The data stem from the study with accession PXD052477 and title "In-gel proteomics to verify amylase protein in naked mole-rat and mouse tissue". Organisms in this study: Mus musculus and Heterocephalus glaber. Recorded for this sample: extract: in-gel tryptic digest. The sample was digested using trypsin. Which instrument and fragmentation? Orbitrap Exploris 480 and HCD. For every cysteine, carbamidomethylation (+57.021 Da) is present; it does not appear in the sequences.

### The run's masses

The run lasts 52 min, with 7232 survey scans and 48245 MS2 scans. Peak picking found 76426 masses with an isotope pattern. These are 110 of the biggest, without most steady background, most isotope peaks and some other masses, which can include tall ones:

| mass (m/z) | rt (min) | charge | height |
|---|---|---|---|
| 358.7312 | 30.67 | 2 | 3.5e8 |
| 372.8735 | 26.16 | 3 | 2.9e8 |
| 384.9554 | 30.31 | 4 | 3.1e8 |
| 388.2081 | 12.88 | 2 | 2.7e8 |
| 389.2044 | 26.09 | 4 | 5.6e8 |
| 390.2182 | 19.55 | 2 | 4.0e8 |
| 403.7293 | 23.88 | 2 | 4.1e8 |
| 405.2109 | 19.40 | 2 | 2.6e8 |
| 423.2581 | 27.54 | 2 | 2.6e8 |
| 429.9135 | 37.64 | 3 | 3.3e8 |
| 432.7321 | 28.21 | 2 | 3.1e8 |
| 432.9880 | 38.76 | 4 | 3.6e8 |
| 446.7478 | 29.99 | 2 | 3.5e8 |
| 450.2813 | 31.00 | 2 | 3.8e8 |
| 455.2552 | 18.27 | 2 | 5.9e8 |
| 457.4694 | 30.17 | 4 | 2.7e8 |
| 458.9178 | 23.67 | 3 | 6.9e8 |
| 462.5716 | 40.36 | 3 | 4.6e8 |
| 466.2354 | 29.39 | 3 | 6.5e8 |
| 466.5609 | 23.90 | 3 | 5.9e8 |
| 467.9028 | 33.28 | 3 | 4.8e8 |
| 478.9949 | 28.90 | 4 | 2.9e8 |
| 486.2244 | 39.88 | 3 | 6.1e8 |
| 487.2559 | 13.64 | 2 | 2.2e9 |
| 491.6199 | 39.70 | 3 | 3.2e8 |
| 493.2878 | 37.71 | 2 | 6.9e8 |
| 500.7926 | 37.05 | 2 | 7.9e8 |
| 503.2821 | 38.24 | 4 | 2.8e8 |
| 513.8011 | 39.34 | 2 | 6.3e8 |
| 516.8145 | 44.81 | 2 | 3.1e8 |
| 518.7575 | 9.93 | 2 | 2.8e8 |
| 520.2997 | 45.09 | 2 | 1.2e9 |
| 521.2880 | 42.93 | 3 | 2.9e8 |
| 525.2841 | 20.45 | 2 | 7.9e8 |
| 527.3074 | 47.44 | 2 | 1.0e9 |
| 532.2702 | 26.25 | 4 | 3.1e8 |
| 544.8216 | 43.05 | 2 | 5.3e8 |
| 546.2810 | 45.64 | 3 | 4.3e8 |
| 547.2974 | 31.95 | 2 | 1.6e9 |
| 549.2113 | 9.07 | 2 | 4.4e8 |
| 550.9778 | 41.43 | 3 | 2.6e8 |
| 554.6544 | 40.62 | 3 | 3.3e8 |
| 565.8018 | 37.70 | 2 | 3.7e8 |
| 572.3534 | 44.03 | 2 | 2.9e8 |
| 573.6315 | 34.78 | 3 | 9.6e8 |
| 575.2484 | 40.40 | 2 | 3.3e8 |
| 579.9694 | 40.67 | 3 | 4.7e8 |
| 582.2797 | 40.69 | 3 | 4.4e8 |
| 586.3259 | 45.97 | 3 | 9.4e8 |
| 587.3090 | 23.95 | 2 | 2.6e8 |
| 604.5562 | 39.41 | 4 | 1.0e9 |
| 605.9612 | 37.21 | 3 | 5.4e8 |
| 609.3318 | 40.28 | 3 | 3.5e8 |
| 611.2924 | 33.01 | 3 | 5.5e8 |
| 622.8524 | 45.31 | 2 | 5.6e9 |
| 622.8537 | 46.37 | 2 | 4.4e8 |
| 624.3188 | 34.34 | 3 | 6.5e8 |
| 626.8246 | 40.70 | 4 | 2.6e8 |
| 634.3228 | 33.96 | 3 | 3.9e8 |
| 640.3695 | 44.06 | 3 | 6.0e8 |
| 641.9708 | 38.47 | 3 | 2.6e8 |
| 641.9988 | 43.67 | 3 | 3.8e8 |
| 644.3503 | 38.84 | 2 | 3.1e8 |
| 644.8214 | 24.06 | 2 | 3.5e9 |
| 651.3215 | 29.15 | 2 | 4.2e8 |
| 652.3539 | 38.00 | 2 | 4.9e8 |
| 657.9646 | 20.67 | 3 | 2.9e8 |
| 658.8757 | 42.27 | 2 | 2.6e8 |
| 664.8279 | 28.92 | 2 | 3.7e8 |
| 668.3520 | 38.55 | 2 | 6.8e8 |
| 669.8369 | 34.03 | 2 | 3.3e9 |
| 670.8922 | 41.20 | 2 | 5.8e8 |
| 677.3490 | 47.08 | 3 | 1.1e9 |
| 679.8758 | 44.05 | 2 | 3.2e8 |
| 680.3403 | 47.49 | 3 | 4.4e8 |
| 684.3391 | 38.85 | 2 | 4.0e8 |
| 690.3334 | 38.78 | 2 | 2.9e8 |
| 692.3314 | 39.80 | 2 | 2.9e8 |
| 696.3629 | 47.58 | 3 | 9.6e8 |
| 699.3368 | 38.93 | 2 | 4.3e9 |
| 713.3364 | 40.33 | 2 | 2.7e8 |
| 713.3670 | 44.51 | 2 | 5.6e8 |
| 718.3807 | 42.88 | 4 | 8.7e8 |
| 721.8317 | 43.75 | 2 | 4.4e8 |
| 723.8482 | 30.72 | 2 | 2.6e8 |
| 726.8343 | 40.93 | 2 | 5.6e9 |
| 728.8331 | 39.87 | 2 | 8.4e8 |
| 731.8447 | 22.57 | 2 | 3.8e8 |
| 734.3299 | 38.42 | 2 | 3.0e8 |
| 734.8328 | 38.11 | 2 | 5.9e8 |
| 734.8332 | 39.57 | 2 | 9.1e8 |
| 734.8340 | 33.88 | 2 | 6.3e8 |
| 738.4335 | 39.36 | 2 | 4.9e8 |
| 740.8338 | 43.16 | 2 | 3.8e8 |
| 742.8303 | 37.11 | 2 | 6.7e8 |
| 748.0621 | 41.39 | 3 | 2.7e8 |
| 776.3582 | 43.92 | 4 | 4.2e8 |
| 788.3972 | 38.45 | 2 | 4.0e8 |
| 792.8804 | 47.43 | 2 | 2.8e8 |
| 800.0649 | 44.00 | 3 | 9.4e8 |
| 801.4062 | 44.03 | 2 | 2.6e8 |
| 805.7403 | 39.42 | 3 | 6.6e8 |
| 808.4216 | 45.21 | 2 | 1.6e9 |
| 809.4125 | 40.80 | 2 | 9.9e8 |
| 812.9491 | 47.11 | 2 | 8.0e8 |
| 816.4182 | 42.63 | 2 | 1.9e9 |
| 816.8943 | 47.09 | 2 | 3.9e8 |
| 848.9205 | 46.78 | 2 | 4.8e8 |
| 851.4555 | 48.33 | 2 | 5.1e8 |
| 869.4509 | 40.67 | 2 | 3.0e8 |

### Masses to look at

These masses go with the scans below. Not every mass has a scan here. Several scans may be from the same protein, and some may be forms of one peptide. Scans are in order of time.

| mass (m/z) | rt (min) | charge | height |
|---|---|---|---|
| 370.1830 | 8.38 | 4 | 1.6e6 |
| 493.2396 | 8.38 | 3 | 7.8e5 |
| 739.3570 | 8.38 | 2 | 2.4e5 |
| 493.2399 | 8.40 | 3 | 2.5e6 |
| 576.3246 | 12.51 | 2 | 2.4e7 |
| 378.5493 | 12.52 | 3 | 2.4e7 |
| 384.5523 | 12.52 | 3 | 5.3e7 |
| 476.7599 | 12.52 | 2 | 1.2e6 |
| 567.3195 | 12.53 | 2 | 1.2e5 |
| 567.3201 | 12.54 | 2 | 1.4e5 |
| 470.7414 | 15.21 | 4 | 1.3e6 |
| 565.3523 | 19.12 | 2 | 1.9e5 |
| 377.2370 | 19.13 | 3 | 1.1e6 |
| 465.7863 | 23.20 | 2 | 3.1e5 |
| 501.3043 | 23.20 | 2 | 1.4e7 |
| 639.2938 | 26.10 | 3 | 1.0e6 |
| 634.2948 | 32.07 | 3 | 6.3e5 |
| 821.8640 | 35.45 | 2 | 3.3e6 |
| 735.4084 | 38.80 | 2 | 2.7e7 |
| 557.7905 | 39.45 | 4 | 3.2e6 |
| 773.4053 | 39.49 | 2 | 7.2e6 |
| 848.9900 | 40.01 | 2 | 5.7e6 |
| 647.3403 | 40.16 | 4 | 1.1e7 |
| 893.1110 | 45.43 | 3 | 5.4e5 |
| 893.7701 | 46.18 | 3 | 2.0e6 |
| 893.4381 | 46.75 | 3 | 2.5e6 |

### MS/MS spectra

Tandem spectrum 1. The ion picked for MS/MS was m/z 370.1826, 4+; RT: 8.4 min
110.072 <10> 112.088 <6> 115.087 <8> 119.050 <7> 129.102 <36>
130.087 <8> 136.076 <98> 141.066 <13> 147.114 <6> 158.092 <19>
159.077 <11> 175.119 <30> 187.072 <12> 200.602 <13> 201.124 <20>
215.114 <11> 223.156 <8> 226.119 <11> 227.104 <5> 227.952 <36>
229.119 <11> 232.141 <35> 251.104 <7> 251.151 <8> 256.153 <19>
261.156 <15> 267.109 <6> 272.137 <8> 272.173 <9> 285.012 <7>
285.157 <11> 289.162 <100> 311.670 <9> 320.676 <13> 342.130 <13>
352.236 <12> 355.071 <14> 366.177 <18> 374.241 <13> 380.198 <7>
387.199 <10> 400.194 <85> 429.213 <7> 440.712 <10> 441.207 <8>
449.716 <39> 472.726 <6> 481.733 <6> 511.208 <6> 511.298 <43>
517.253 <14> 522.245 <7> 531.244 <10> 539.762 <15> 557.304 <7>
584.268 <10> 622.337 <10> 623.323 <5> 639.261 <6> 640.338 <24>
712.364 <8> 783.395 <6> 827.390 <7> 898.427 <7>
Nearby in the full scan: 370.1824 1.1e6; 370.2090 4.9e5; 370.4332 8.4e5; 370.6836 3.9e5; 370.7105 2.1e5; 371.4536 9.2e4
Peptide: ADKNKPEDYQGGR - 99%
Fragment annotation:
- 175.119: y1
- 232.141: y2
- 289.162: y3
- 187.072: b2
- 429.213: b4
- 557.304: b5
- 783.395: b7
- 898.427: b8
- 449.716: b8²⁺
- 531.244: b9²⁺
- 158.092: y1-NH3
- 215.114: y2-NH3
- 272.137: y3-NH3
- 400.194: y4-NH3
- 200.602: y4-NH3²⁺
- 440.712: b8-H2O²⁺
- 441.207: b8-NH3²⁺
- 522.245: b9-H2O²⁺
- 159.077: a2
- 227.104: int(PE)
- 342.130: int(PED)
- 112.088: immonium R-NH3
- 136.076: immonium Y

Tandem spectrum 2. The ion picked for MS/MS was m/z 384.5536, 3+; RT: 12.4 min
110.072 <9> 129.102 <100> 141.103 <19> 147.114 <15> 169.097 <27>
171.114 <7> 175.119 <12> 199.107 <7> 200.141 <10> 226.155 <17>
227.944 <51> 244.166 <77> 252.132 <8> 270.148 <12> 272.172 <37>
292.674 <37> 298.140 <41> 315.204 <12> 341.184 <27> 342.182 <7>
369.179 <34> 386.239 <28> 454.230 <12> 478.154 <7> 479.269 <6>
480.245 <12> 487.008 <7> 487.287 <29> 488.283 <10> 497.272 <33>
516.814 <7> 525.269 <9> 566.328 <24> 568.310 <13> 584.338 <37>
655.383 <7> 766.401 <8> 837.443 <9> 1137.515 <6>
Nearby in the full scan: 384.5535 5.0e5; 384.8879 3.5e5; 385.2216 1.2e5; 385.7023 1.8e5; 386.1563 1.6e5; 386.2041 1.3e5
Peptide: AKPAEAPTAAPK - 99%
Fragment annotation:
- 147.114: y1
- 244.166: y2
- 315.204: y3
- 386.239: y4
- 487.287: y5
- 584.338: y6
- 292.674: y6²⁺
- 655.383: y7
- 200.141: b2
- 497.272: b5
- 568.310: b6
- 766.401: b8
- 837.443: b9
- 129.102: y1-H2O
- 226.155: y2-H2O
- 566.328: y6-H2O
- 479.269: b5-H2O
- 480.245: b5-NH3
- 141.103: int(PA-CO)
- 169.097: int(PA)
- 171.114: int(PT-CO)
- 199.107: int(PT)
- 252.132: int(APT-H2O)
- 270.148: int(APT)
- 298.140: int(PAE)
- 341.184: int(APTA)
- 369.179: int(PAEA)

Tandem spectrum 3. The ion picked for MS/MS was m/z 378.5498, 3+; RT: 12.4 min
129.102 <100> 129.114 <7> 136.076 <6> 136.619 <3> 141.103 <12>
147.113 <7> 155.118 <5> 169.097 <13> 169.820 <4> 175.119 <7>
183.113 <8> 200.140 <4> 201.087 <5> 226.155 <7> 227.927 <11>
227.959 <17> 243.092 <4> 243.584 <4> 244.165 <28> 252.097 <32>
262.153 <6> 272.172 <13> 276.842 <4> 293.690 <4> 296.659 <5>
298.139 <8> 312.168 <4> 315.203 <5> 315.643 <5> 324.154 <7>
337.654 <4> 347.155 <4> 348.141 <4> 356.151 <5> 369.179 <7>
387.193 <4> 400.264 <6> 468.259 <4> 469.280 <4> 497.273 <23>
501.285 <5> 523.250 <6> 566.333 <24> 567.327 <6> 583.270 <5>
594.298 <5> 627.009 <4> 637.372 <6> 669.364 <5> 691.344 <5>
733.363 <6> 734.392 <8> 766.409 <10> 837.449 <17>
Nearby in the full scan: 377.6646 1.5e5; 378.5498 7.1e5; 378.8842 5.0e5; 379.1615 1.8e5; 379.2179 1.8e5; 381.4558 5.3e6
Relative to scan 2, this peptide measures about 18.01 Da lighter. Shared peaks include that scan's b2, b5, y1, y2 and y3. Moved by the same mass: that scan's y5 to 469.280, y6 to 566.333, y7 to 637.372.
Peptide: AKPAEAPT(-h2o)AAPK - 85%; other - 15%
Fragment annotation:
- 147.113: y1
- 244.165: y2
- 315.203: y3
- 469.280: y5
- 566.333: y6
- 637.372: y7
- 766.409: y8
- 837.449: y9
- 200.140: b2
- 497.273: b5
- 129.102: y1-H2O
- 226.155: y2-H2O
- 183.113: b2-NH3
- 298.139: int(PAE)
- 369.179: int(PAEA)

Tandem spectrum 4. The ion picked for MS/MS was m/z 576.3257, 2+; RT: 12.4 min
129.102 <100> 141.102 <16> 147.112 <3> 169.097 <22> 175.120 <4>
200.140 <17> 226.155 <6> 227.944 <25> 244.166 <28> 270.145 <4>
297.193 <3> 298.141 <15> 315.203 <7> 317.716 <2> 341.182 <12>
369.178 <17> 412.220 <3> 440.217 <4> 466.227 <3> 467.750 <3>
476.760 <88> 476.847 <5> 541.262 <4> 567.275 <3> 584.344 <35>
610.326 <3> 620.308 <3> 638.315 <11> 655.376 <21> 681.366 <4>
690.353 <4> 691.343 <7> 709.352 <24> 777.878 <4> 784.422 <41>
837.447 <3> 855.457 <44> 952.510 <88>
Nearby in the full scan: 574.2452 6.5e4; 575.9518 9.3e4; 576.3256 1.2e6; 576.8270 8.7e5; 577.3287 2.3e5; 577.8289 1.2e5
Same neutral mass as scan 2, at another charge and at about the same time. The peaks in common include scan 2's b2, b9, y1, y2, y3, y6 and y7.
Peptide: AKPAEAPTAAPK - 99%
Fragment annotation:
- 147.112: y1
- 244.166: y2
- 315.203: y3
- 584.344: y6
- 655.376: y7
- 784.422: y8
- 855.457: y9
- 952.510: y10
- 476.760: y10²⁺
- 200.140: b2
- 297.193: b3
- 837.447: b9
- 129.102: y1-H2O
- 226.155: y2-H2O
- 467.750: y10-H2O²⁺
- 141.102: int(PA-CO)
- 169.097: int(PA)
- 270.145: int(APT)
- 298.141: int(PAE)
- 341.182: int(APTA)
- 369.178: int(PAEA)
- 466.227: int(PAEAP)
- 567.275: int(PAEAPT)

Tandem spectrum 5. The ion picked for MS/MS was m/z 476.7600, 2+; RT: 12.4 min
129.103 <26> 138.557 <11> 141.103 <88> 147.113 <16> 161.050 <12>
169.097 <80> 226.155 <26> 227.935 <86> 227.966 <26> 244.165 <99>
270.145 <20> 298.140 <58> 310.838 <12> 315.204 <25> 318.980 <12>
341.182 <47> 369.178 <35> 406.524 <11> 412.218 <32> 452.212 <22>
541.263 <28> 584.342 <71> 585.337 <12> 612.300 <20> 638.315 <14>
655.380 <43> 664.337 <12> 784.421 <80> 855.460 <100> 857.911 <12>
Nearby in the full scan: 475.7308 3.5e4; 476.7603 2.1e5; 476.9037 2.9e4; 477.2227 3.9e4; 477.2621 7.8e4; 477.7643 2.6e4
Against scan 4, this peptide measures about 199.13 Da lighter. The peaks in common include that scan's y1, y2, y3, y6, y7, y8 and y9. Moved by the same mass: scan 4's b9 to 638.315 (b7 here).
Peptide: PAEAPTAAPK - 99%
Fragment annotation:
- 147.113: y1
- 244.165: y2
- 315.204: y3
- 584.342: y6
- 655.380: y7
- 784.421: y8
- 855.460: y9
- 169.097: b2
- 298.140: b3
- 369.178: b4
- 638.315: b7
- 129.103: y1-H2O
- 226.155: y2-H2O
- 141.103: a2
- 270.145: a3
- 341.182: a4

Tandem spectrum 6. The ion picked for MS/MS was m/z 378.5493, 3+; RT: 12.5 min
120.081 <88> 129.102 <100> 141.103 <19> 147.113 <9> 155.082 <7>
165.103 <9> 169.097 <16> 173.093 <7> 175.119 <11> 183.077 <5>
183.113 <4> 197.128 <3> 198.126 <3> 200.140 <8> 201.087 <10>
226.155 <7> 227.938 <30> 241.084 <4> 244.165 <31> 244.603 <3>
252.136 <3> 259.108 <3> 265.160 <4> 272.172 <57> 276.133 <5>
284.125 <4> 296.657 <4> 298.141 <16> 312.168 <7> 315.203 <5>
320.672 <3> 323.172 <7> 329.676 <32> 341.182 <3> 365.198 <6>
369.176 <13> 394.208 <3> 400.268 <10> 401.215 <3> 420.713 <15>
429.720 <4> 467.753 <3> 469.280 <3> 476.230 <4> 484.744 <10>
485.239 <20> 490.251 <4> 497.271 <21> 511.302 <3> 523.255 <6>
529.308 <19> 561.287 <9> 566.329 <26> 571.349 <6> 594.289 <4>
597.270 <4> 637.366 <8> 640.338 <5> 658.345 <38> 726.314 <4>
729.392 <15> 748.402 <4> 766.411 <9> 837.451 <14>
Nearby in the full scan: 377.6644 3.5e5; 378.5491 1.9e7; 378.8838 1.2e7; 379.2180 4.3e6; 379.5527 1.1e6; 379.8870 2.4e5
The same precursor as scan 3 and at about the same time. Shared peaks include scan 3's y1, y2, y3, y5, y6, y7, y8 and y9.
Peptide: AKPAEAPT(-h2o)AAPK - 85%; other - 15%
Fragment annotation:
- 147.113: y1
- 244.165: y2
- 315.203: y3
- 469.280: y5
- 566.329: y6
- 637.366: y7
- 766.411: y8
- 837.451: y9
- 467.753: y10²⁺
- 200.140: b2
- 497.271: b5
- 748.402: b8
- 129.102: y1-H2O
- 226.155: y2-H2O
- 183.113: b2-NH3
- 401.215: b9-H2O²⁺

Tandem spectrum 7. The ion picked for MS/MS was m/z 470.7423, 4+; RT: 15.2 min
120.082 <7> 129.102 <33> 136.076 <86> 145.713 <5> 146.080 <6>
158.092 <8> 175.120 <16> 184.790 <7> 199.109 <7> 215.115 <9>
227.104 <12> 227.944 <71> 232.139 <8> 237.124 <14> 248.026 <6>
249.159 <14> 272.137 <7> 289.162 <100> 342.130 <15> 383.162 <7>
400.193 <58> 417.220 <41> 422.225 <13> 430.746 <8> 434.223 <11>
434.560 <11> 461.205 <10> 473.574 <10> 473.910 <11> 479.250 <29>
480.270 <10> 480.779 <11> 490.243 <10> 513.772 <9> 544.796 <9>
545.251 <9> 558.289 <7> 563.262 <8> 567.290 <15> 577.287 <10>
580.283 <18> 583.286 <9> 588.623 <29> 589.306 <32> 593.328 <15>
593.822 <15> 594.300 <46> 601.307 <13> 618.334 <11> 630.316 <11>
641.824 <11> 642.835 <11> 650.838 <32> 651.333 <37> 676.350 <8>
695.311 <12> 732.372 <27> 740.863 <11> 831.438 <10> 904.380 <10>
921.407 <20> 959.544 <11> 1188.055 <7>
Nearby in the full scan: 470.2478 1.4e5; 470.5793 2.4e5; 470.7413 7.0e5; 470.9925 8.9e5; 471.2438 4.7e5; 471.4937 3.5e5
Against scan 1, this peptide measures about 402.24 Da heavier. Recurring here: scan 1's y1, y2 and y3. Shifted by that mass, divided by the ion's charge: scan 1's b2 to 589.306 (b5 here), b4 to 831.438 (b7 here), b5 to 959.544 (b8 here), b8²⁺ to 650.838 (b11²⁺ here), b9²⁺ to 732.372 (b12²⁺ here).
Peptide: VFRADKNKPEDYQGGR - 99%
Fragment annotation:
- 175.120: y1
- 232.139: y2
- 289.162: y3
- 417.220: y4
- 580.283: y5
- 695.311: y6
- 921.407: y8
- 461.205: y8²⁺
- 594.300: y15³⁺
- 589.306: b5
- 831.438: b7
- 959.544: b8
- 480.270: b8²⁺
- 593.328: b10²⁺
- 650.838: b11²⁺
- 434.223: b11³⁺
- 732.372: b12²⁺
- 158.092: y1-NH3
- 215.115: y2-NH3
- 272.137: y3-NH3
- 400.193: y4-NH3
- 563.262: y5-NH3
- 904.380: y8-NH3
- 641.824: b11-H2O²⁺
- 199.109: int(PE-CO)
- 227.104: int(PE)
- 342.130: int(PED)
- 490.243: int(FRAD)
- 120.082: immonium F
- 136.076: immonium Y
- 434.560: b11³⁺ isotope

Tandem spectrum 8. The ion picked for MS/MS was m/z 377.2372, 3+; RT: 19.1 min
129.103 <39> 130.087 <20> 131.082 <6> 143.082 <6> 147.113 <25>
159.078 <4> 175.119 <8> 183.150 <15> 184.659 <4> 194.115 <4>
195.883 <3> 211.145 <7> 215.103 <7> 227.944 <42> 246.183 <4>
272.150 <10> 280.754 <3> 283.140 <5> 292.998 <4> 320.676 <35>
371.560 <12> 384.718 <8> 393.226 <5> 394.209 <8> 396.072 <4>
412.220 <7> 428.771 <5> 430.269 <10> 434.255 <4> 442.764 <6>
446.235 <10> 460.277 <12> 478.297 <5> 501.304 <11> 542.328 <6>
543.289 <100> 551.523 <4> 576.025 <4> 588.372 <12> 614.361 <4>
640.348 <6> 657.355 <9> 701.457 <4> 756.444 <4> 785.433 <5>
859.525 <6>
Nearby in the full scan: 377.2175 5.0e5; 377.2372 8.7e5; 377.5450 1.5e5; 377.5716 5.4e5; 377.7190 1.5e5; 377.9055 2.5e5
Peptide: KAASALKDVVK - 99%
Fragment annotation:
- 147.113: y1
- 246.183: y2
- 460.277: y4
- 588.372: y5
- 701.457: y6
- 859.525: y8
- 430.269: y8²⁺
- 501.304: y10²⁺
- 542.328: b6
- 393.226: b8²⁺
- 442.764: b9²⁺
- 129.103: y1-H2O
- 130.087: y1-NH3
- 412.220: b5-NH3
- 384.718: b8-NH3²⁺
- 434.255: b9-NH3²⁺
- 371.560: precursor-NH3³⁺

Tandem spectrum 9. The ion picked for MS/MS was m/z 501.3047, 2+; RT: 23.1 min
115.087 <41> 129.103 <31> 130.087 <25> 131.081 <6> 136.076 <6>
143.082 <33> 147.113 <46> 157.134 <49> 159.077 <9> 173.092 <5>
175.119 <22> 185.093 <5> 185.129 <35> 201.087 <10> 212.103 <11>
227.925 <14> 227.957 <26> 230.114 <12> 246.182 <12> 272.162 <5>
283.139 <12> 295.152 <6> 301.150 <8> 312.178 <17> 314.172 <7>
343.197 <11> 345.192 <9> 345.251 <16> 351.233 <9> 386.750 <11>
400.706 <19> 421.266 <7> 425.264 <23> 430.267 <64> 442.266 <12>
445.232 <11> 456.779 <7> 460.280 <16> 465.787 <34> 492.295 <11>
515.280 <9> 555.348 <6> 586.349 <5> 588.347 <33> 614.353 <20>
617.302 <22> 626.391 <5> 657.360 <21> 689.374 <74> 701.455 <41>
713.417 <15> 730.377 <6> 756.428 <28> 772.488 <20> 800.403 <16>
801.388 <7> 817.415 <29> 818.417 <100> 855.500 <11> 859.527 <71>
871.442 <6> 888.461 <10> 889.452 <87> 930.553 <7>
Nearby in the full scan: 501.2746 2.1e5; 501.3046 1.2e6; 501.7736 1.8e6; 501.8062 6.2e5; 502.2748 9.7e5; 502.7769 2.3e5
Relative to scan 8, this peptide measures about 128.09 Da lighter. The peaks in common include scan 8's y1, y2, y4, y6, y8 and y8²⁺.
Peptide: AASALKDVVK - 99%
Fragment annotation:
- 147.113: y1
- 246.182: y2
- 345.251: y3
- 460.280: y4
- 701.455: y6
- 351.233: y6²⁺
- 772.488: y7
- 386.750: y7²⁺
- 859.527: y8
- 430.267: y8²⁺
- 930.553: y9
- 465.787: y9²⁺
- 143.082: b2
- 230.114: b3
- 301.150: b4
- 657.360: b7
- 756.428: b8
- 855.500: b9
- 129.103: y1-H2O
- 130.087: y1-NH3
- 442.266: y4-H2O
- 421.266: y8-H2O²⁺
- 456.779: y9-H2O²⁺
- 212.103: b3-H2O
- 283.139: b4-H2O
- 115.087: a2
- 492.295: precursor-H2O²⁺
- 131.081: int(AS-CO)
- 159.077: int(AS)
- 272.162: int(SAL)
- 343.197: int(KDV)
Another precursor seems to contribute: LAETYLHR (2+), giving y1 175.119, b2 185.129, y2 312.178, b3 314.172, y3 425.264, y5 689.374, y6 818.417, y7 889.452

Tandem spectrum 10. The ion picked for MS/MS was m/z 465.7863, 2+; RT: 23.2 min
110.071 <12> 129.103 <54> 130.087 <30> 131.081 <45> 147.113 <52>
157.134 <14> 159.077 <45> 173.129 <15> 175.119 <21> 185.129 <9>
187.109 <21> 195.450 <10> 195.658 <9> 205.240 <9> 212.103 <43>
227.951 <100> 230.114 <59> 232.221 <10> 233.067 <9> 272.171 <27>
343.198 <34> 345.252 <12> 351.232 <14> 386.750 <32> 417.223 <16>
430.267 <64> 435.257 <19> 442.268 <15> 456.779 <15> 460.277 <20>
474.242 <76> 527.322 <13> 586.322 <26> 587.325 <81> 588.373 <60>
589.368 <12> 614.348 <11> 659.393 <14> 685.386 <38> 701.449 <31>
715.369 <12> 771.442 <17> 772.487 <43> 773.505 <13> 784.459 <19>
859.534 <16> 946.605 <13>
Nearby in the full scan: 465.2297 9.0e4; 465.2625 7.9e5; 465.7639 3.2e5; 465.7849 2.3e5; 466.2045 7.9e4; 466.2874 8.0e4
Compared with scan 9, this peptide measures about 71.04 Da lighter. The two peak together, so the shorter may have broken off the longer in the ion source. The peaks in common include that scan's y1, y3, y4, y6²⁺, y7, y7²⁺, y8 and y8²⁺. Moved by the same mass: scan 9's b3 to 159.077 (b2 here), b4 to 230.114 (b3 here), b7 to 586.322 (b6 here), b8 to 685.386 (b7 here), b9 to 784.459 (b8 here).
Peptide: ASALKDVVK - 99%
Fragment annotation:
- 147.113: y1
- 345.252: y3
- 460.277: y4
- 588.373: y5
- 351.232: y6²⁺
- 772.487: y7
- 386.750: y7²⁺
- 859.534: y8
- 430.267: y8²⁺
- 159.077: b2
- 230.114: b3
- 343.198: b4
- 586.322: b6
- 685.386: b7
- 784.459: b8
- 129.103: y1-H2O
- 130.087: y1-NH3
- 442.268: y4-H2O
- 212.103: b3-H2O
- 131.081: a2
- 456.779: precursor-H2O²⁺
- 157.134: int(AL-CO)
- 185.129: int(AL)

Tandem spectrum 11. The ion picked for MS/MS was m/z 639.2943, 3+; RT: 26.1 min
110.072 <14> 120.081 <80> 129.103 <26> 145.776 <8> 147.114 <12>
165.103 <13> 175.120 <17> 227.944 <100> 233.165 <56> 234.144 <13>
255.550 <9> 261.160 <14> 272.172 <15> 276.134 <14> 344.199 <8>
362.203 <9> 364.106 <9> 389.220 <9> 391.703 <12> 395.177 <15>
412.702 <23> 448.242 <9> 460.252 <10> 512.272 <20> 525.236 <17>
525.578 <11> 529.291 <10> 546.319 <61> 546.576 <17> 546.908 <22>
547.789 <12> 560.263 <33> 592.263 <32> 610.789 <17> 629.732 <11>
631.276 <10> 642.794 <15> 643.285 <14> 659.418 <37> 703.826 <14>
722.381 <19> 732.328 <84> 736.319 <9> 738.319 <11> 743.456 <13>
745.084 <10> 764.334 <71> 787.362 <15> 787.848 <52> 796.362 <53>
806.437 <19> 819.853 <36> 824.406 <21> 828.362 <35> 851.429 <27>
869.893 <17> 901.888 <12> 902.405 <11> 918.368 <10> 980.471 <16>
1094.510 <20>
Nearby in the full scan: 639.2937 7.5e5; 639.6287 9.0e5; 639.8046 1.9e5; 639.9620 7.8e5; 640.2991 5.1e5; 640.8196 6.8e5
Peptide: IFQGGETPM(ox)DYDGGRTR - 98%
Fragment annotation:
- 175.120: y1
- 546.319: y5
- 824.406: y7
- 412.702: y7²⁺
- 592.263: y10²⁺
- 642.794: y11²⁺
- 764.334: y14²⁺
- 828.362: y15²⁺
- 901.888: y16²⁺
- 261.160: b2
- 389.220: b3
- 529.291: y5-NH3
- 560.263: y10-CH4SO²⁺
- 610.789: y11-CH4SO²⁺
- 732.328: y14-CH4SO²⁺
- 796.362: y15-CH4SO²⁺
- 819.853: y15-NH3²⁺
- 869.893: y16-CH4SO²⁺
- 233.165: a2
- 120.081: immonium F
Another precursor seems to contribute: SPNEEYVEVGR (2+), giving y4 460.252, y6 722.381, y7 851.429, y8 980.471, y9 1094.510

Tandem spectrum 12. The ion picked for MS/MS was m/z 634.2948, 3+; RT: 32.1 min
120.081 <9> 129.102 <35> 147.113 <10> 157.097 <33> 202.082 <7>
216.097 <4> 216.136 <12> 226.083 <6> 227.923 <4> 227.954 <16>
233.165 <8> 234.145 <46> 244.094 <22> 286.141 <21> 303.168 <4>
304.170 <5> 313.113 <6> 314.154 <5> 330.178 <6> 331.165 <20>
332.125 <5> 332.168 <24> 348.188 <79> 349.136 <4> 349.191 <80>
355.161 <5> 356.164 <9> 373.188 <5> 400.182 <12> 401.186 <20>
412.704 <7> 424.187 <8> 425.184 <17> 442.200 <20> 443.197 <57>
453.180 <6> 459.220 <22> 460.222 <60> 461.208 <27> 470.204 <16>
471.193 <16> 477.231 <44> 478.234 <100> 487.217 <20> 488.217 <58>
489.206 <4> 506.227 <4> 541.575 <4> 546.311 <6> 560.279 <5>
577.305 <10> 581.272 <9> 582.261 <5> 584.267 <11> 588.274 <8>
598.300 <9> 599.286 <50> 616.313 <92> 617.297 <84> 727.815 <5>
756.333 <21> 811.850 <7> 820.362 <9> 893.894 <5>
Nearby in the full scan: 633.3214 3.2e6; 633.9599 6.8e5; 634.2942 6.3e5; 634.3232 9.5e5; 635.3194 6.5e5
Peptide: IFQGGETPMDYDGGRTR as its M+1 isotope - 90%
Fragment annotation:
- 546.311: y5
- 412.704: y7²⁺
- 584.267: y10²⁺
- 727.815: y13²⁺
- 756.333: y14²⁺
- 820.362: y15²⁺
- 893.894: y16²⁺
- 461.208: y8-H2O²⁺
- 811.850: y15-NH3²⁺
- 233.165: a2
- 120.081: immonium F

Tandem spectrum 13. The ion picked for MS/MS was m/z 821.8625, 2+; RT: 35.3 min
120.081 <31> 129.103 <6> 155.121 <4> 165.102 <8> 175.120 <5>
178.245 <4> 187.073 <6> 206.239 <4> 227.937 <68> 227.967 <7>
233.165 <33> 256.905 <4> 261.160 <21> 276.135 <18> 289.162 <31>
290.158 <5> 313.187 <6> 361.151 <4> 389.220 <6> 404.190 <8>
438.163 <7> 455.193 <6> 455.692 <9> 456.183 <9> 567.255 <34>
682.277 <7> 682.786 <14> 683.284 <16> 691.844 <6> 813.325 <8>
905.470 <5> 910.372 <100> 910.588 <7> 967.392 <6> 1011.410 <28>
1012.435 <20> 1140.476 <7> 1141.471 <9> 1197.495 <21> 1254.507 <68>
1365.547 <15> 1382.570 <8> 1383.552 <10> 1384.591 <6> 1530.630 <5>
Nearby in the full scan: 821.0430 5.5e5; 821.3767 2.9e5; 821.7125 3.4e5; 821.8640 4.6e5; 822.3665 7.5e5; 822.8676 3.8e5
Compared with scan 11, the neutral mass is about 273.15 Da lighter. The peaks in common include that scan's b2, b3 and y1. Moved by the same mass, divided by the ion's charge: that scan's y10²⁺ to 455.692 (y8²⁺ here).
Peptide: IFQGGETPMDYDGGR - 99%
Fragment annotation:
- 175.120: y1
- 289.162: y3
- 404.190: y4
- 567.255: y5
- 682.277: y6
- 813.325: y7
- 910.372: y8
- 455.692: y8²⁺
- 1140.476: y10
- 1197.495: y11
- 1254.507: y12
- 1382.570: y13
- 261.160: b2
- 389.220: b3
- 1365.547: y13-NH3
- 682.786: y13-H2O²⁺
- 683.284: y13-NH3²⁺
- 233.165: a2
- 187.073: int(GE)
- 276.135: int(FQ)
- 120.081: immonium F
- 1141.471: y10 isotope

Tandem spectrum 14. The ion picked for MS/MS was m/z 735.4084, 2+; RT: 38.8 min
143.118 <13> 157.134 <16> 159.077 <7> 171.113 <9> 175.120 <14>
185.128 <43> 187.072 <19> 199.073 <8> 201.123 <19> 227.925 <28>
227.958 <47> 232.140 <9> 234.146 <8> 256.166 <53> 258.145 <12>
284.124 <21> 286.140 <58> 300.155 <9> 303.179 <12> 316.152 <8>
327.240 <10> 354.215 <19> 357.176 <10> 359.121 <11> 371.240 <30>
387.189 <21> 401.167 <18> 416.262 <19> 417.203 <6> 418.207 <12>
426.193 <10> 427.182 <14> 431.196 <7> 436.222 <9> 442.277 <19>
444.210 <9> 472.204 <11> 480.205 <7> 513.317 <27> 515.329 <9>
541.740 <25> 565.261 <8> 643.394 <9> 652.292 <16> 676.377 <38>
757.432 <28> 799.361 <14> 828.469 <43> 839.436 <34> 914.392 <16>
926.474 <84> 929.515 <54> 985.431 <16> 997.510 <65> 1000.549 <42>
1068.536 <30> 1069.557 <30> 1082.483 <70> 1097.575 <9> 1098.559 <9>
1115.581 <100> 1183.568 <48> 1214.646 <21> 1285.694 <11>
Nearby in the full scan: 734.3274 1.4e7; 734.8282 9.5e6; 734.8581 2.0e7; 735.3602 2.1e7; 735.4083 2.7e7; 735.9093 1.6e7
Peptide: LAAVDATANQVLAGR - 99%
Fragment annotation:
- 175.120: y1
- 232.140: y2
- 303.179: y3
- 416.262: y4
- 515.329: y5
- 643.394: y6
- 757.432: y7
- 828.469: y8
- 929.515: y9
- 1000.549: y10
- 1115.581: y11
- 1214.646: y12
- 1285.694: y13
- 185.128: b2
- 256.166: b3
- 1097.575: y11-H2O
- 1098.559: y11-NH3
- 157.134: a2
- 286.140: int(AVD)
- 357.176: int(AAVD)
- 387.189: int(VDAT)

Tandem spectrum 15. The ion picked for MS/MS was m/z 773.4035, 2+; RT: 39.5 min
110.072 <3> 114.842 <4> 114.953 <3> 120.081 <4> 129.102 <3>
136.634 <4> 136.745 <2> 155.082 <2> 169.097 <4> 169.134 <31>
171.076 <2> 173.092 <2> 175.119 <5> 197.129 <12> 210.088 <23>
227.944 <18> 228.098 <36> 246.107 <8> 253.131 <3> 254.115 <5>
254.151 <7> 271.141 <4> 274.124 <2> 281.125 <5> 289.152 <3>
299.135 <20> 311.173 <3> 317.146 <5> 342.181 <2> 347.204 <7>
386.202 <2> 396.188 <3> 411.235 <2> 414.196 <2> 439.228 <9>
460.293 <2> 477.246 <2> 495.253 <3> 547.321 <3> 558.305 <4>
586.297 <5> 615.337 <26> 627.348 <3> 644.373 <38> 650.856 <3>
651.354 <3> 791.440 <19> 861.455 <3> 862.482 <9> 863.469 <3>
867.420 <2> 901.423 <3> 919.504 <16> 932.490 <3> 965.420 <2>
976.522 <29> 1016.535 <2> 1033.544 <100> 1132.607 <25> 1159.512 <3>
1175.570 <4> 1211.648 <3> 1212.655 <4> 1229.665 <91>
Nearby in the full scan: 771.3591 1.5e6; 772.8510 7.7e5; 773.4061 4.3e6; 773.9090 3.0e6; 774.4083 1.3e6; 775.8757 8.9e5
Peptide: GSTAPVGGGAFPSIATR - 99%
Fragment annotation:
- 175.119: y1
- 347.204: y3
- 460.293: y4
- 547.321: y5
- 644.373: y6
- 791.440: y7
- 862.482: y8
- 919.504: y9
- 976.522: y10
- 1033.544: y11
- 1132.607: y12
- 1229.665: y13
- 615.337: y13²⁺
- 650.856: y14²⁺
- 246.107: b3
- 317.146: b4
- 414.196: b5
- 627.348: y6-NH3
- 1211.648: y13-H2O
- 228.098: b3-H2O
- 299.135: b4-H2O
- 396.188: b5-H2O
- 495.253: b6-H2O
- 289.152: a4
- 386.202: a5
- 155.082: int(TA-H2O)
- 169.097: int(AP)
- 169.134: int(PV-CO)
- 173.092: int(TA)
- 197.129: int(PV)
- 254.151: int(PVG)
- 271.141: int(VGGG)
- 311.173: int(PVGG)
- 439.228: int(PVGGGA)
- 120.081: immonium F
- 651.354: y14²⁺ isotope

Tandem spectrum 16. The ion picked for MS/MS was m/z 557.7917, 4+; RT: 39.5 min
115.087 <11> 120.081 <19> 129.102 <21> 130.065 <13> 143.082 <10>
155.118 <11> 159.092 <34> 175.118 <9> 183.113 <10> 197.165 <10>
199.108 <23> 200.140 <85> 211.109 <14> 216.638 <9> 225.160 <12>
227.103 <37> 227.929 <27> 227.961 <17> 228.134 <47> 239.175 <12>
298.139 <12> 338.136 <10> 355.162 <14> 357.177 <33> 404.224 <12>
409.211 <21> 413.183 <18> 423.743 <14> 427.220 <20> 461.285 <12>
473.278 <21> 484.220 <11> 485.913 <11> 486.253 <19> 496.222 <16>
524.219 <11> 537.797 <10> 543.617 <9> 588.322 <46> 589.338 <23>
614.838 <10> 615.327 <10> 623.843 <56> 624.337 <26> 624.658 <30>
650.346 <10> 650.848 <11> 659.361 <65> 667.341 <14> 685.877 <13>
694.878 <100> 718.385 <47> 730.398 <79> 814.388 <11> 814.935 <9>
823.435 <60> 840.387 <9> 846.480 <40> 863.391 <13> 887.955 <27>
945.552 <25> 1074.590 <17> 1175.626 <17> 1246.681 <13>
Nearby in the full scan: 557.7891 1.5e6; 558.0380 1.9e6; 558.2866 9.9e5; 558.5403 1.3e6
Peptide: NLEPEWAAAATEVKEQTKGR - 99%
Fragment annotation:
- 175.118: y1
- 461.285: y4
- 589.338: y5
- 718.385: y6
- 846.480: y7
- 423.743: y7²⁺
- 945.552: y8
- 473.278: y8²⁺
- 1074.590: y9
- 537.797: y9²⁺
- 1175.626: y10
- 588.322: y10²⁺
- 1246.681: y11
- 623.843: y11²⁺
- 659.361: y12²⁺
- 694.878: y13²⁺
- 730.398: y14²⁺
- 823.435: y15²⁺
- 887.955: y16²⁺
- 624.658: y17³⁺
- 228.134: b2
- 357.177: b3
- 840.387: b7
- 614.838: y11-H2O²⁺
- 615.327: y11-NH3²⁺
- 650.848: y12-NH3²⁺
- 685.877: y13-H2O²⁺
- 211.109: b2-NH3
- 200.140: a2
- 115.087: int(AA-CO)
- 143.082: int(AA)
- 199.108: int(EP-CO)
- 227.103: int(EP)
- 413.183: int(PEW)
- 484.220: int(PEWA)
- 486.253: int(EVKE)
- 159.092: immonium W

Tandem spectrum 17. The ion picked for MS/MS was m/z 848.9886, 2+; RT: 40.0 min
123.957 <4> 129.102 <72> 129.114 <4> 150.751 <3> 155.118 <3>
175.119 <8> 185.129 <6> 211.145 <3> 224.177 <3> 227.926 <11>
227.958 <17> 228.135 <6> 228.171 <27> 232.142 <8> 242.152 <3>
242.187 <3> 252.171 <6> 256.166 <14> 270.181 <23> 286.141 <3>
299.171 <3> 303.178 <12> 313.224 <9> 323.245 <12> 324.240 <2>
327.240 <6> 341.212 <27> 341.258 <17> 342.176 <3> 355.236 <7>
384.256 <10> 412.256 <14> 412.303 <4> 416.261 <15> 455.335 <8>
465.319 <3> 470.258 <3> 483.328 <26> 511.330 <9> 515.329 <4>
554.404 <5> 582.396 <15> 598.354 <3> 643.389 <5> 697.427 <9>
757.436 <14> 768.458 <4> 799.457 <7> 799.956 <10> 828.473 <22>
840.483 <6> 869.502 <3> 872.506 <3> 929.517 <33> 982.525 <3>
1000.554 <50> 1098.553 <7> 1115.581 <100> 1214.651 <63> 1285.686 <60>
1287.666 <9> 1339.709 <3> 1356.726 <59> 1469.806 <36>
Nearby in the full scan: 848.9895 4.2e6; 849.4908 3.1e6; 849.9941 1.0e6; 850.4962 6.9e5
Relative to scan 14, the neutral mass is about 227.16 Da heavier. The peaks in common include scan 14's y6, y7, y8, y9, y10, y11, y12 and y13. Moved by the same mass: scan 14's b3 to 483.328 (b5 here).
Peptide: VKLAAVDATANQVLAGR - 99%
Fragment annotation:
- 175.119: y1
- 232.142: y2
- 303.178: y3
- 416.261: y4
- 515.329: y5
- 643.389: y6
- 757.436: y7
- 828.473: y8
- 929.517: y9
- 1000.554: y10
- 1115.581: y11
- 1214.651: y12
- 1285.686: y13
- 1356.726: y14
- 1469.806: y15
- 799.457: y16²⁺
- 228.171: b2
- 341.258: b3
- 483.328: b5
- 582.396: b6
- 697.427: b7
- 768.458: b8
- 869.502: b9
- 1098.553: y11-NH3
- 1339.709: y14-NH3
- 211.145: b2-NH3
- 323.245: b3-H2O
- 465.319: b5-H2O
- 455.335: a5
- 554.404: a6
- 840.483: precursor-NH3²⁺
- 185.129: int(LA)
- 228.135: int(QV)
- 242.152: int(AAV)
- 242.187: int(KL)
- 256.166: int(LAA)
- 286.141: int(AVD)
- 313.224: int(KLA)
- 342.176: int(NQV)
- 355.236: int(LAAV)
- 412.256: int(QVLA)
- 129.114: immonium R
- 799.956: y16²⁺ isotope

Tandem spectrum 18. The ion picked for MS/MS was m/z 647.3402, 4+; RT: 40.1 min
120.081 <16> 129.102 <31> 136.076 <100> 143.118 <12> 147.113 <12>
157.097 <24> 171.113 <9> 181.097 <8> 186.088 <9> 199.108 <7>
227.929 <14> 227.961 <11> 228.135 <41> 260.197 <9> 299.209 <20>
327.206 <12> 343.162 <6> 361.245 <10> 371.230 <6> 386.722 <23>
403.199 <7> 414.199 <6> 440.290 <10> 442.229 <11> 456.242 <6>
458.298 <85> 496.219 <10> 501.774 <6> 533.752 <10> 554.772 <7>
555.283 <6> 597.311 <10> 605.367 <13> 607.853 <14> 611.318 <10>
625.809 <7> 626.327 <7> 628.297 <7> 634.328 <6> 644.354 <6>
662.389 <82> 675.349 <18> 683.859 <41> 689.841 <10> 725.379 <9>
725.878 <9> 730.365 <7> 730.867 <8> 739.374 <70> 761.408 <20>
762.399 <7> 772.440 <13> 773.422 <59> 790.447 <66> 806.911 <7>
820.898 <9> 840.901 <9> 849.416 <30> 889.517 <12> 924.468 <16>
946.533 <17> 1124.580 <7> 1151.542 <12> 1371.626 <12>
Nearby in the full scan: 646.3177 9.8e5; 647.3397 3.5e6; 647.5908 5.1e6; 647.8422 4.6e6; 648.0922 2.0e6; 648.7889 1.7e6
Peptide: VGAVDADKHQSLAGQYGVQGFPTIK - 99%
Fragment annotation:
- 147.113: y1
- 260.197: y2
- 361.245: y3
- 458.298: y4
- 605.367: y5
- 662.389: y6
- 790.447: y7
- 889.517: y8
- 946.533: y9
- 157.097: b2
- 228.135: b3
- 327.206: b4
- 442.229: b5
- 628.297: b7
- 554.772: b11²⁺
- 611.318: b12²⁺
- 675.349: b14²⁺
- 739.374: b15²⁺
- 849.416: b17²⁺
- 440.290: y4-H2O
- 772.440: y7-H2O
- 773.422: y7-NH3
- 386.722: y7-H2O²⁺
- 730.365: b15-H2O²⁺
- 730.867: b15-NH3²⁺
- 840.901: b17-NH3²⁺
- 129.102: a2
- 299.209: a4
- 143.118: int(AV-CO)
- 171.113: int(AV)
- 181.097: int(PT-H2O)
- 186.088: int(GQ)
- 199.108: int(PT)
- 343.162: int(GAVD)
- 403.199: int(GFPT)
- 120.081: immonium F
- 136.076: immonium Y

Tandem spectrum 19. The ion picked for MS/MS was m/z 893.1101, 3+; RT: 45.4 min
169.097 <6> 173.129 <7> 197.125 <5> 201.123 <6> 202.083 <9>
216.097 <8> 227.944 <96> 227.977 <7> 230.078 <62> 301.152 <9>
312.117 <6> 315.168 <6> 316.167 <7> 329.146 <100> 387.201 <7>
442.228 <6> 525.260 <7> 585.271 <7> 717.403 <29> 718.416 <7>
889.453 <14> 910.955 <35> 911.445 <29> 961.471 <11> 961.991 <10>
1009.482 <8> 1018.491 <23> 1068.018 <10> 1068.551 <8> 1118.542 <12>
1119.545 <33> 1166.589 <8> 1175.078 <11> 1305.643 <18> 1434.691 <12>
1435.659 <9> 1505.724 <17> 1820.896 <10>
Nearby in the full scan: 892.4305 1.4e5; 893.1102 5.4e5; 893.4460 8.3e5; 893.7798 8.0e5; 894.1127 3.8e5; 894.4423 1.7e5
Peptide: NDVITVNTPAFAESVTEGDVRWEK - 99%
Fragment annotation:
- 717.403: y5
- 889.453: y7
- 1018.491: y8
- 1119.545: y9
- 1305.643: y11
- 1434.691: y12
- 1505.724: y13
- 1820.896: y16
- 910.955: y16²⁺
- 961.471: y17²⁺
- 1068.018: y19²⁺
- 1118.542: y20²⁺
- 1175.078: y21²⁺
- 230.078: b2
- 329.146: b3
- 442.228: b4
- 1009.482: y18-H2O²⁺
- 1166.589: y21-NH3²⁺
- 312.117: b3-NH3
- 525.260: b5-H2O
- 202.083: a2
- 301.152: a3
- 169.097: int(PA)
- 173.129: int(TV-CO)
- 201.123: int(TV)
- 216.097: int(NT)
- 315.168: int(TVN)
- 316.167: int(PAF)
- 387.201: int(PAFA)

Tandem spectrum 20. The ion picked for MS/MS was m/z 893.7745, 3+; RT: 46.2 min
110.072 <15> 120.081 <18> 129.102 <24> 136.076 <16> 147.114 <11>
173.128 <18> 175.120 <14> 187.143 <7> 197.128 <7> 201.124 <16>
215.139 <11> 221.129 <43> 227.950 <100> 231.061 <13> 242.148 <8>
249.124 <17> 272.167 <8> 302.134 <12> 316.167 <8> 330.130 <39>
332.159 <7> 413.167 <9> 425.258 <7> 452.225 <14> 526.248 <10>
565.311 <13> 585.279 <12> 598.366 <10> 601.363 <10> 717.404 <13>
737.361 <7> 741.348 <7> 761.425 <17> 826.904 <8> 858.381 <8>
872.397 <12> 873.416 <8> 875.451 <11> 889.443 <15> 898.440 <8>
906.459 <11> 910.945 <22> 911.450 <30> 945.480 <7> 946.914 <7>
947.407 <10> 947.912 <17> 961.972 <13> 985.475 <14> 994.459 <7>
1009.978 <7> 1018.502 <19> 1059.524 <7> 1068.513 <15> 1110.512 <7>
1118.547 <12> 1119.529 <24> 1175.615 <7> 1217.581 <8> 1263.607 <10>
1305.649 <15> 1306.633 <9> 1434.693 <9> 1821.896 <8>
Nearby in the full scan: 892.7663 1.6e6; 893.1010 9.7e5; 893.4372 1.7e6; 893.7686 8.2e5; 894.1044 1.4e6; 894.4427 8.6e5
Peptide: N(deam)DVITVNTPAFAESVTEGDVRWEK as its M+1 isotope - 90%
Fragment annotation:
- 147.114: y1
- 717.404: y5
- 889.443: y7
- 1018.502: y8
- 1119.529: y9
- 1305.649: y11
- 1434.693: y12
- 826.904: y14²⁺
- 910.945: y16²⁺
- 1118.547: y20²⁺
- 231.061: b2
- 330.130: b3
- 129.102: y1-H2O
- 1009.978: y18-NH3²⁺
- 1059.524: y19-NH3²⁺
- 526.248: b5-H2O
- 302.134: a3
- 316.167: int(PAF)
- 120.081: immonium F
- 911.450: y16²⁺ isotope

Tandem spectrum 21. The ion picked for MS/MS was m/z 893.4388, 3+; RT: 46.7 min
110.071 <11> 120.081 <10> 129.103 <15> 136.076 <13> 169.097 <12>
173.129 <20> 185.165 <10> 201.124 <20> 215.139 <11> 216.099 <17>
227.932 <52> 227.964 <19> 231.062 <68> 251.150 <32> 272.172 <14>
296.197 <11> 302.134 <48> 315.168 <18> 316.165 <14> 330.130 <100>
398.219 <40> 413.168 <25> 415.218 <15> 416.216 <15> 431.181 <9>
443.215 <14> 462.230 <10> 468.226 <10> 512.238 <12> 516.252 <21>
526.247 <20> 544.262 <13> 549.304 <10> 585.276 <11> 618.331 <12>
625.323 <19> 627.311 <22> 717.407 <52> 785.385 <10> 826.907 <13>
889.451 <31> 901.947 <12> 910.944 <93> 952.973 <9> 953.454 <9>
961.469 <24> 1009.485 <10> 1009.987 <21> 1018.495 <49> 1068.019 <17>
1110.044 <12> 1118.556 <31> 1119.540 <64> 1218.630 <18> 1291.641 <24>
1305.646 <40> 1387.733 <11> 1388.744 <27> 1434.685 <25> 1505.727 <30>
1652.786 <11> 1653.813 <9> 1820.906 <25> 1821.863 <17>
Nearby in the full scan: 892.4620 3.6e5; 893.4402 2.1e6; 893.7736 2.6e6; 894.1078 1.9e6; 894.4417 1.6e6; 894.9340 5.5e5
Relative to scan 19, this peptide measures about 0.99 Da heavier. Recurring here: scan 19's y11, y12, y13, y16, y16²⁺, y17²⁺, y19²⁺ and y20²⁺. Moved by the same mass: scan 19's b2 to 231.062, b3 to 330.130, b4 to 443.215.
Peptide: N(deam)DVITVNTPAFAESVTEGDVRWEK - 98%
Fragment annotation:
- 462.230: y3
- 618.331: y4
- 717.407: y5
- 889.451: y7
- 1018.495: y8
- 1119.540: y9
- 1218.630: y10
- 1305.646: y11
- 1434.685: y12
- 1505.727: y13
- 1652.786: y14
- 826.907: y14²⁺
- 1820.906: y16
- 910.944: y16²⁺
- 961.469: y17²⁺
- 1068.019: y19²⁺
- 1118.556: y20²⁺
- 231.062: b2
- 330.130: b3
- 443.215: b4
- 544.262: b5
- 129.103: y1-H2O
- 901.947: y16-H2O²⁺
- 1009.987: y18-NH3²⁺
- 1110.044: y20-NH3²⁺
- 526.247: b5-H2O
- 625.323: b6-H2O
- 1009.485: b10-NH3
- 302.134: a3
- 415.218: a4
- 169.097: int(PA)
- 173.129: int(TV-CO)
- 201.124: int(TV)
- 215.139: int(IT)
- 216.099: int(NT)
- 315.168: int(TVN)
- 316.165: int(PAF)
- 416.216: int(TVNT)
- 120.081: immonium F

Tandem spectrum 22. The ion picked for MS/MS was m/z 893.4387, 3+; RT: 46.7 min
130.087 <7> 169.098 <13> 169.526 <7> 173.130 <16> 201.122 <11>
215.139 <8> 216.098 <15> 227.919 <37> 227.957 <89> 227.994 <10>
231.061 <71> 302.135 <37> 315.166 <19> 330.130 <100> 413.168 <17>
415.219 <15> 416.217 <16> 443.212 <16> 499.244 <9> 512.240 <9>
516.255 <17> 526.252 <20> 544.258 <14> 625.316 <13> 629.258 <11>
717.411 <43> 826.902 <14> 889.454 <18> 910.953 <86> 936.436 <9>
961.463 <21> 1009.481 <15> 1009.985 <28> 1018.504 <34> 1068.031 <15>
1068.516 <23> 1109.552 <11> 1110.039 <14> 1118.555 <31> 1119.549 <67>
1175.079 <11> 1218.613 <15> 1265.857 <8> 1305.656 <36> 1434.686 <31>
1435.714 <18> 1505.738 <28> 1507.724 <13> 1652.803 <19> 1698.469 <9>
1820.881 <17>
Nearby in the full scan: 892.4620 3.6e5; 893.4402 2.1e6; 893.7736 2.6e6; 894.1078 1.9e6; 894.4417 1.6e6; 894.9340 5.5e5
Same precursor as scan 21 and at about the same time. Recurring here: that scan's y13, y14, y14²⁺, y16, y16²⁺, y17²⁺, y19²⁺ and y20²⁺.
Peptide: N(deam)DVITVNTPAFAESVTEGDVRWEK - 98%
Fragment annotation:
- 717.411: y5
- 889.454: y7
- 1018.504: y8
- 1119.549: y9
- 1218.613: y10
- 1305.656: y11
- 1434.686: y12
- 1505.738: y13
- 1652.803: y14
- 826.902: y14²⁺
- 1820.881: y16
- 910.953: y16²⁺
- 961.463: y17²⁺
- 1068.031: y19²⁺
- 1118.555: y20²⁺
- 1175.079: y21²⁺
- 231.061: b2
- 330.130: b3
- 443.212: b4
- 544.258: b5
- 130.087: y1-NH3
- 1009.985: y18-NH3²⁺
- 1109.552: y20-H2O²⁺
- 1110.039: y20-NH3²⁺
- 526.252: b5-H2O
- 625.316: b6-H2O
- 1009.481: b10-NH3
- 302.135: a3
- 415.219: a4
- 169.098: int(PA)
- 173.130: int(TV-CO)
- 201.122: int(TV)
- 215.139: int(IT)
- 216.098: int(NT)
- 315.166: int(TVN)
- 416.217: int(TVNT)

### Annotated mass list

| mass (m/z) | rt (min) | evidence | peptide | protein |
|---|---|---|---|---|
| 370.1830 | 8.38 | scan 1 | ADKNKPEDYQGGR | PDIA6 |
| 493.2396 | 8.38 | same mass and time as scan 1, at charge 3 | ADKNKPEDYQGGR | PDIA6 |
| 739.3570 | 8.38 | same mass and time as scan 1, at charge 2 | ADKNKPEDYQGGR | PDIA6 |
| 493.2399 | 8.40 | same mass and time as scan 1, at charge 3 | ADKNKPEDYQGGR | PDIA6 |
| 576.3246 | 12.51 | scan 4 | AKPAEAPTAAPK | DLST |
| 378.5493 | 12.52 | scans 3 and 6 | AKPAEAPT(-h2o)AAPK | DLST |
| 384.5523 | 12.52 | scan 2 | AKPAEAPTAAPK | DLST |
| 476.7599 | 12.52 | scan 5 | PAEAPTAAPK | DLST |
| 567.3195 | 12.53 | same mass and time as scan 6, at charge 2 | AKPAEAPT(-h2o)AAPK | DLST |
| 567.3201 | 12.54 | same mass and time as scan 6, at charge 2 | AKPAEAPT(-h2o)AAPK | DLST |
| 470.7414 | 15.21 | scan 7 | VFRADKNKPEDYQGGR | PDIA6 |
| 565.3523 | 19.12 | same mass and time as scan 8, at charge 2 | KAASALKDVVK | PDIA6 |
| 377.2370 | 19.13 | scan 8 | KAASALKDVVK | PDIA6 |
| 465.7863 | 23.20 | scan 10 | ASALKDVVK | PDIA6 |
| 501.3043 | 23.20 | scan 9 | AASALKDVVK | PDIA6 |
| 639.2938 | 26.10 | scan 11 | IFQGGETPM(ox)DYDGGRTR | PDIA6 |
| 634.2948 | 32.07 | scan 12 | IFQGGETPMDYDGGRTR as its M+1 isotope | PDIA6 |
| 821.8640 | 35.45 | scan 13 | IFQGGETPMDYDGGR | PDIA6 |
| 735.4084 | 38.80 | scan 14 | LAAVDATANQVLAGR | PDIA6 |
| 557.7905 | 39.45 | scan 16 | NLEPEWAAAATEVKEQTKGR | PDIA6 |
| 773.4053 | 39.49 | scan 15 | GSTAPVGGGAFPSIATR | PDIA6 |
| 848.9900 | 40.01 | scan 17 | VKLAAVDATANQVLAGR | PDIA6 |
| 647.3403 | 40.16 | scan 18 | VGAVDADKHQSLAGQYGVQGFPTIK | PDIA6 |
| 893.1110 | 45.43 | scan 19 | NDVITVNTPAFAESVTEGDVRWEK | DLST |
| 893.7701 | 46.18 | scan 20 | N(deam)DVITVNTPAFAESVTEGDVRWEK as its M+1 isotope | DLST |
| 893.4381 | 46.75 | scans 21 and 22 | N(deam)DVITVNTPAFAESVTEGDVRWEK | DLST |

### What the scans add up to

- Scans 1, 7, 8, 9, 10, 11, 12, 13, 14, 15, 16, 17 and 18: 12 peptides of Protein disulfide-isomerase A6 (PDIA6, A0A0P6JU53, Heterocephalus glaber). These scans cover residues 67-118, 195-231, 242-258 and 393-409 of its 440 residues.
- Scans 2, 3, 4, 5, 6, 19, 20, 21 and 22: 3 peptides of Dihydrolipoyllysine-residue succinyltransferase component of 2-oxoglutarate dehydrogenase complex, mitochondrial (DLST, G5C1L8, Heterocephalus glaber). These scans cover residues 69-92 and 154-165 of its 454 residues.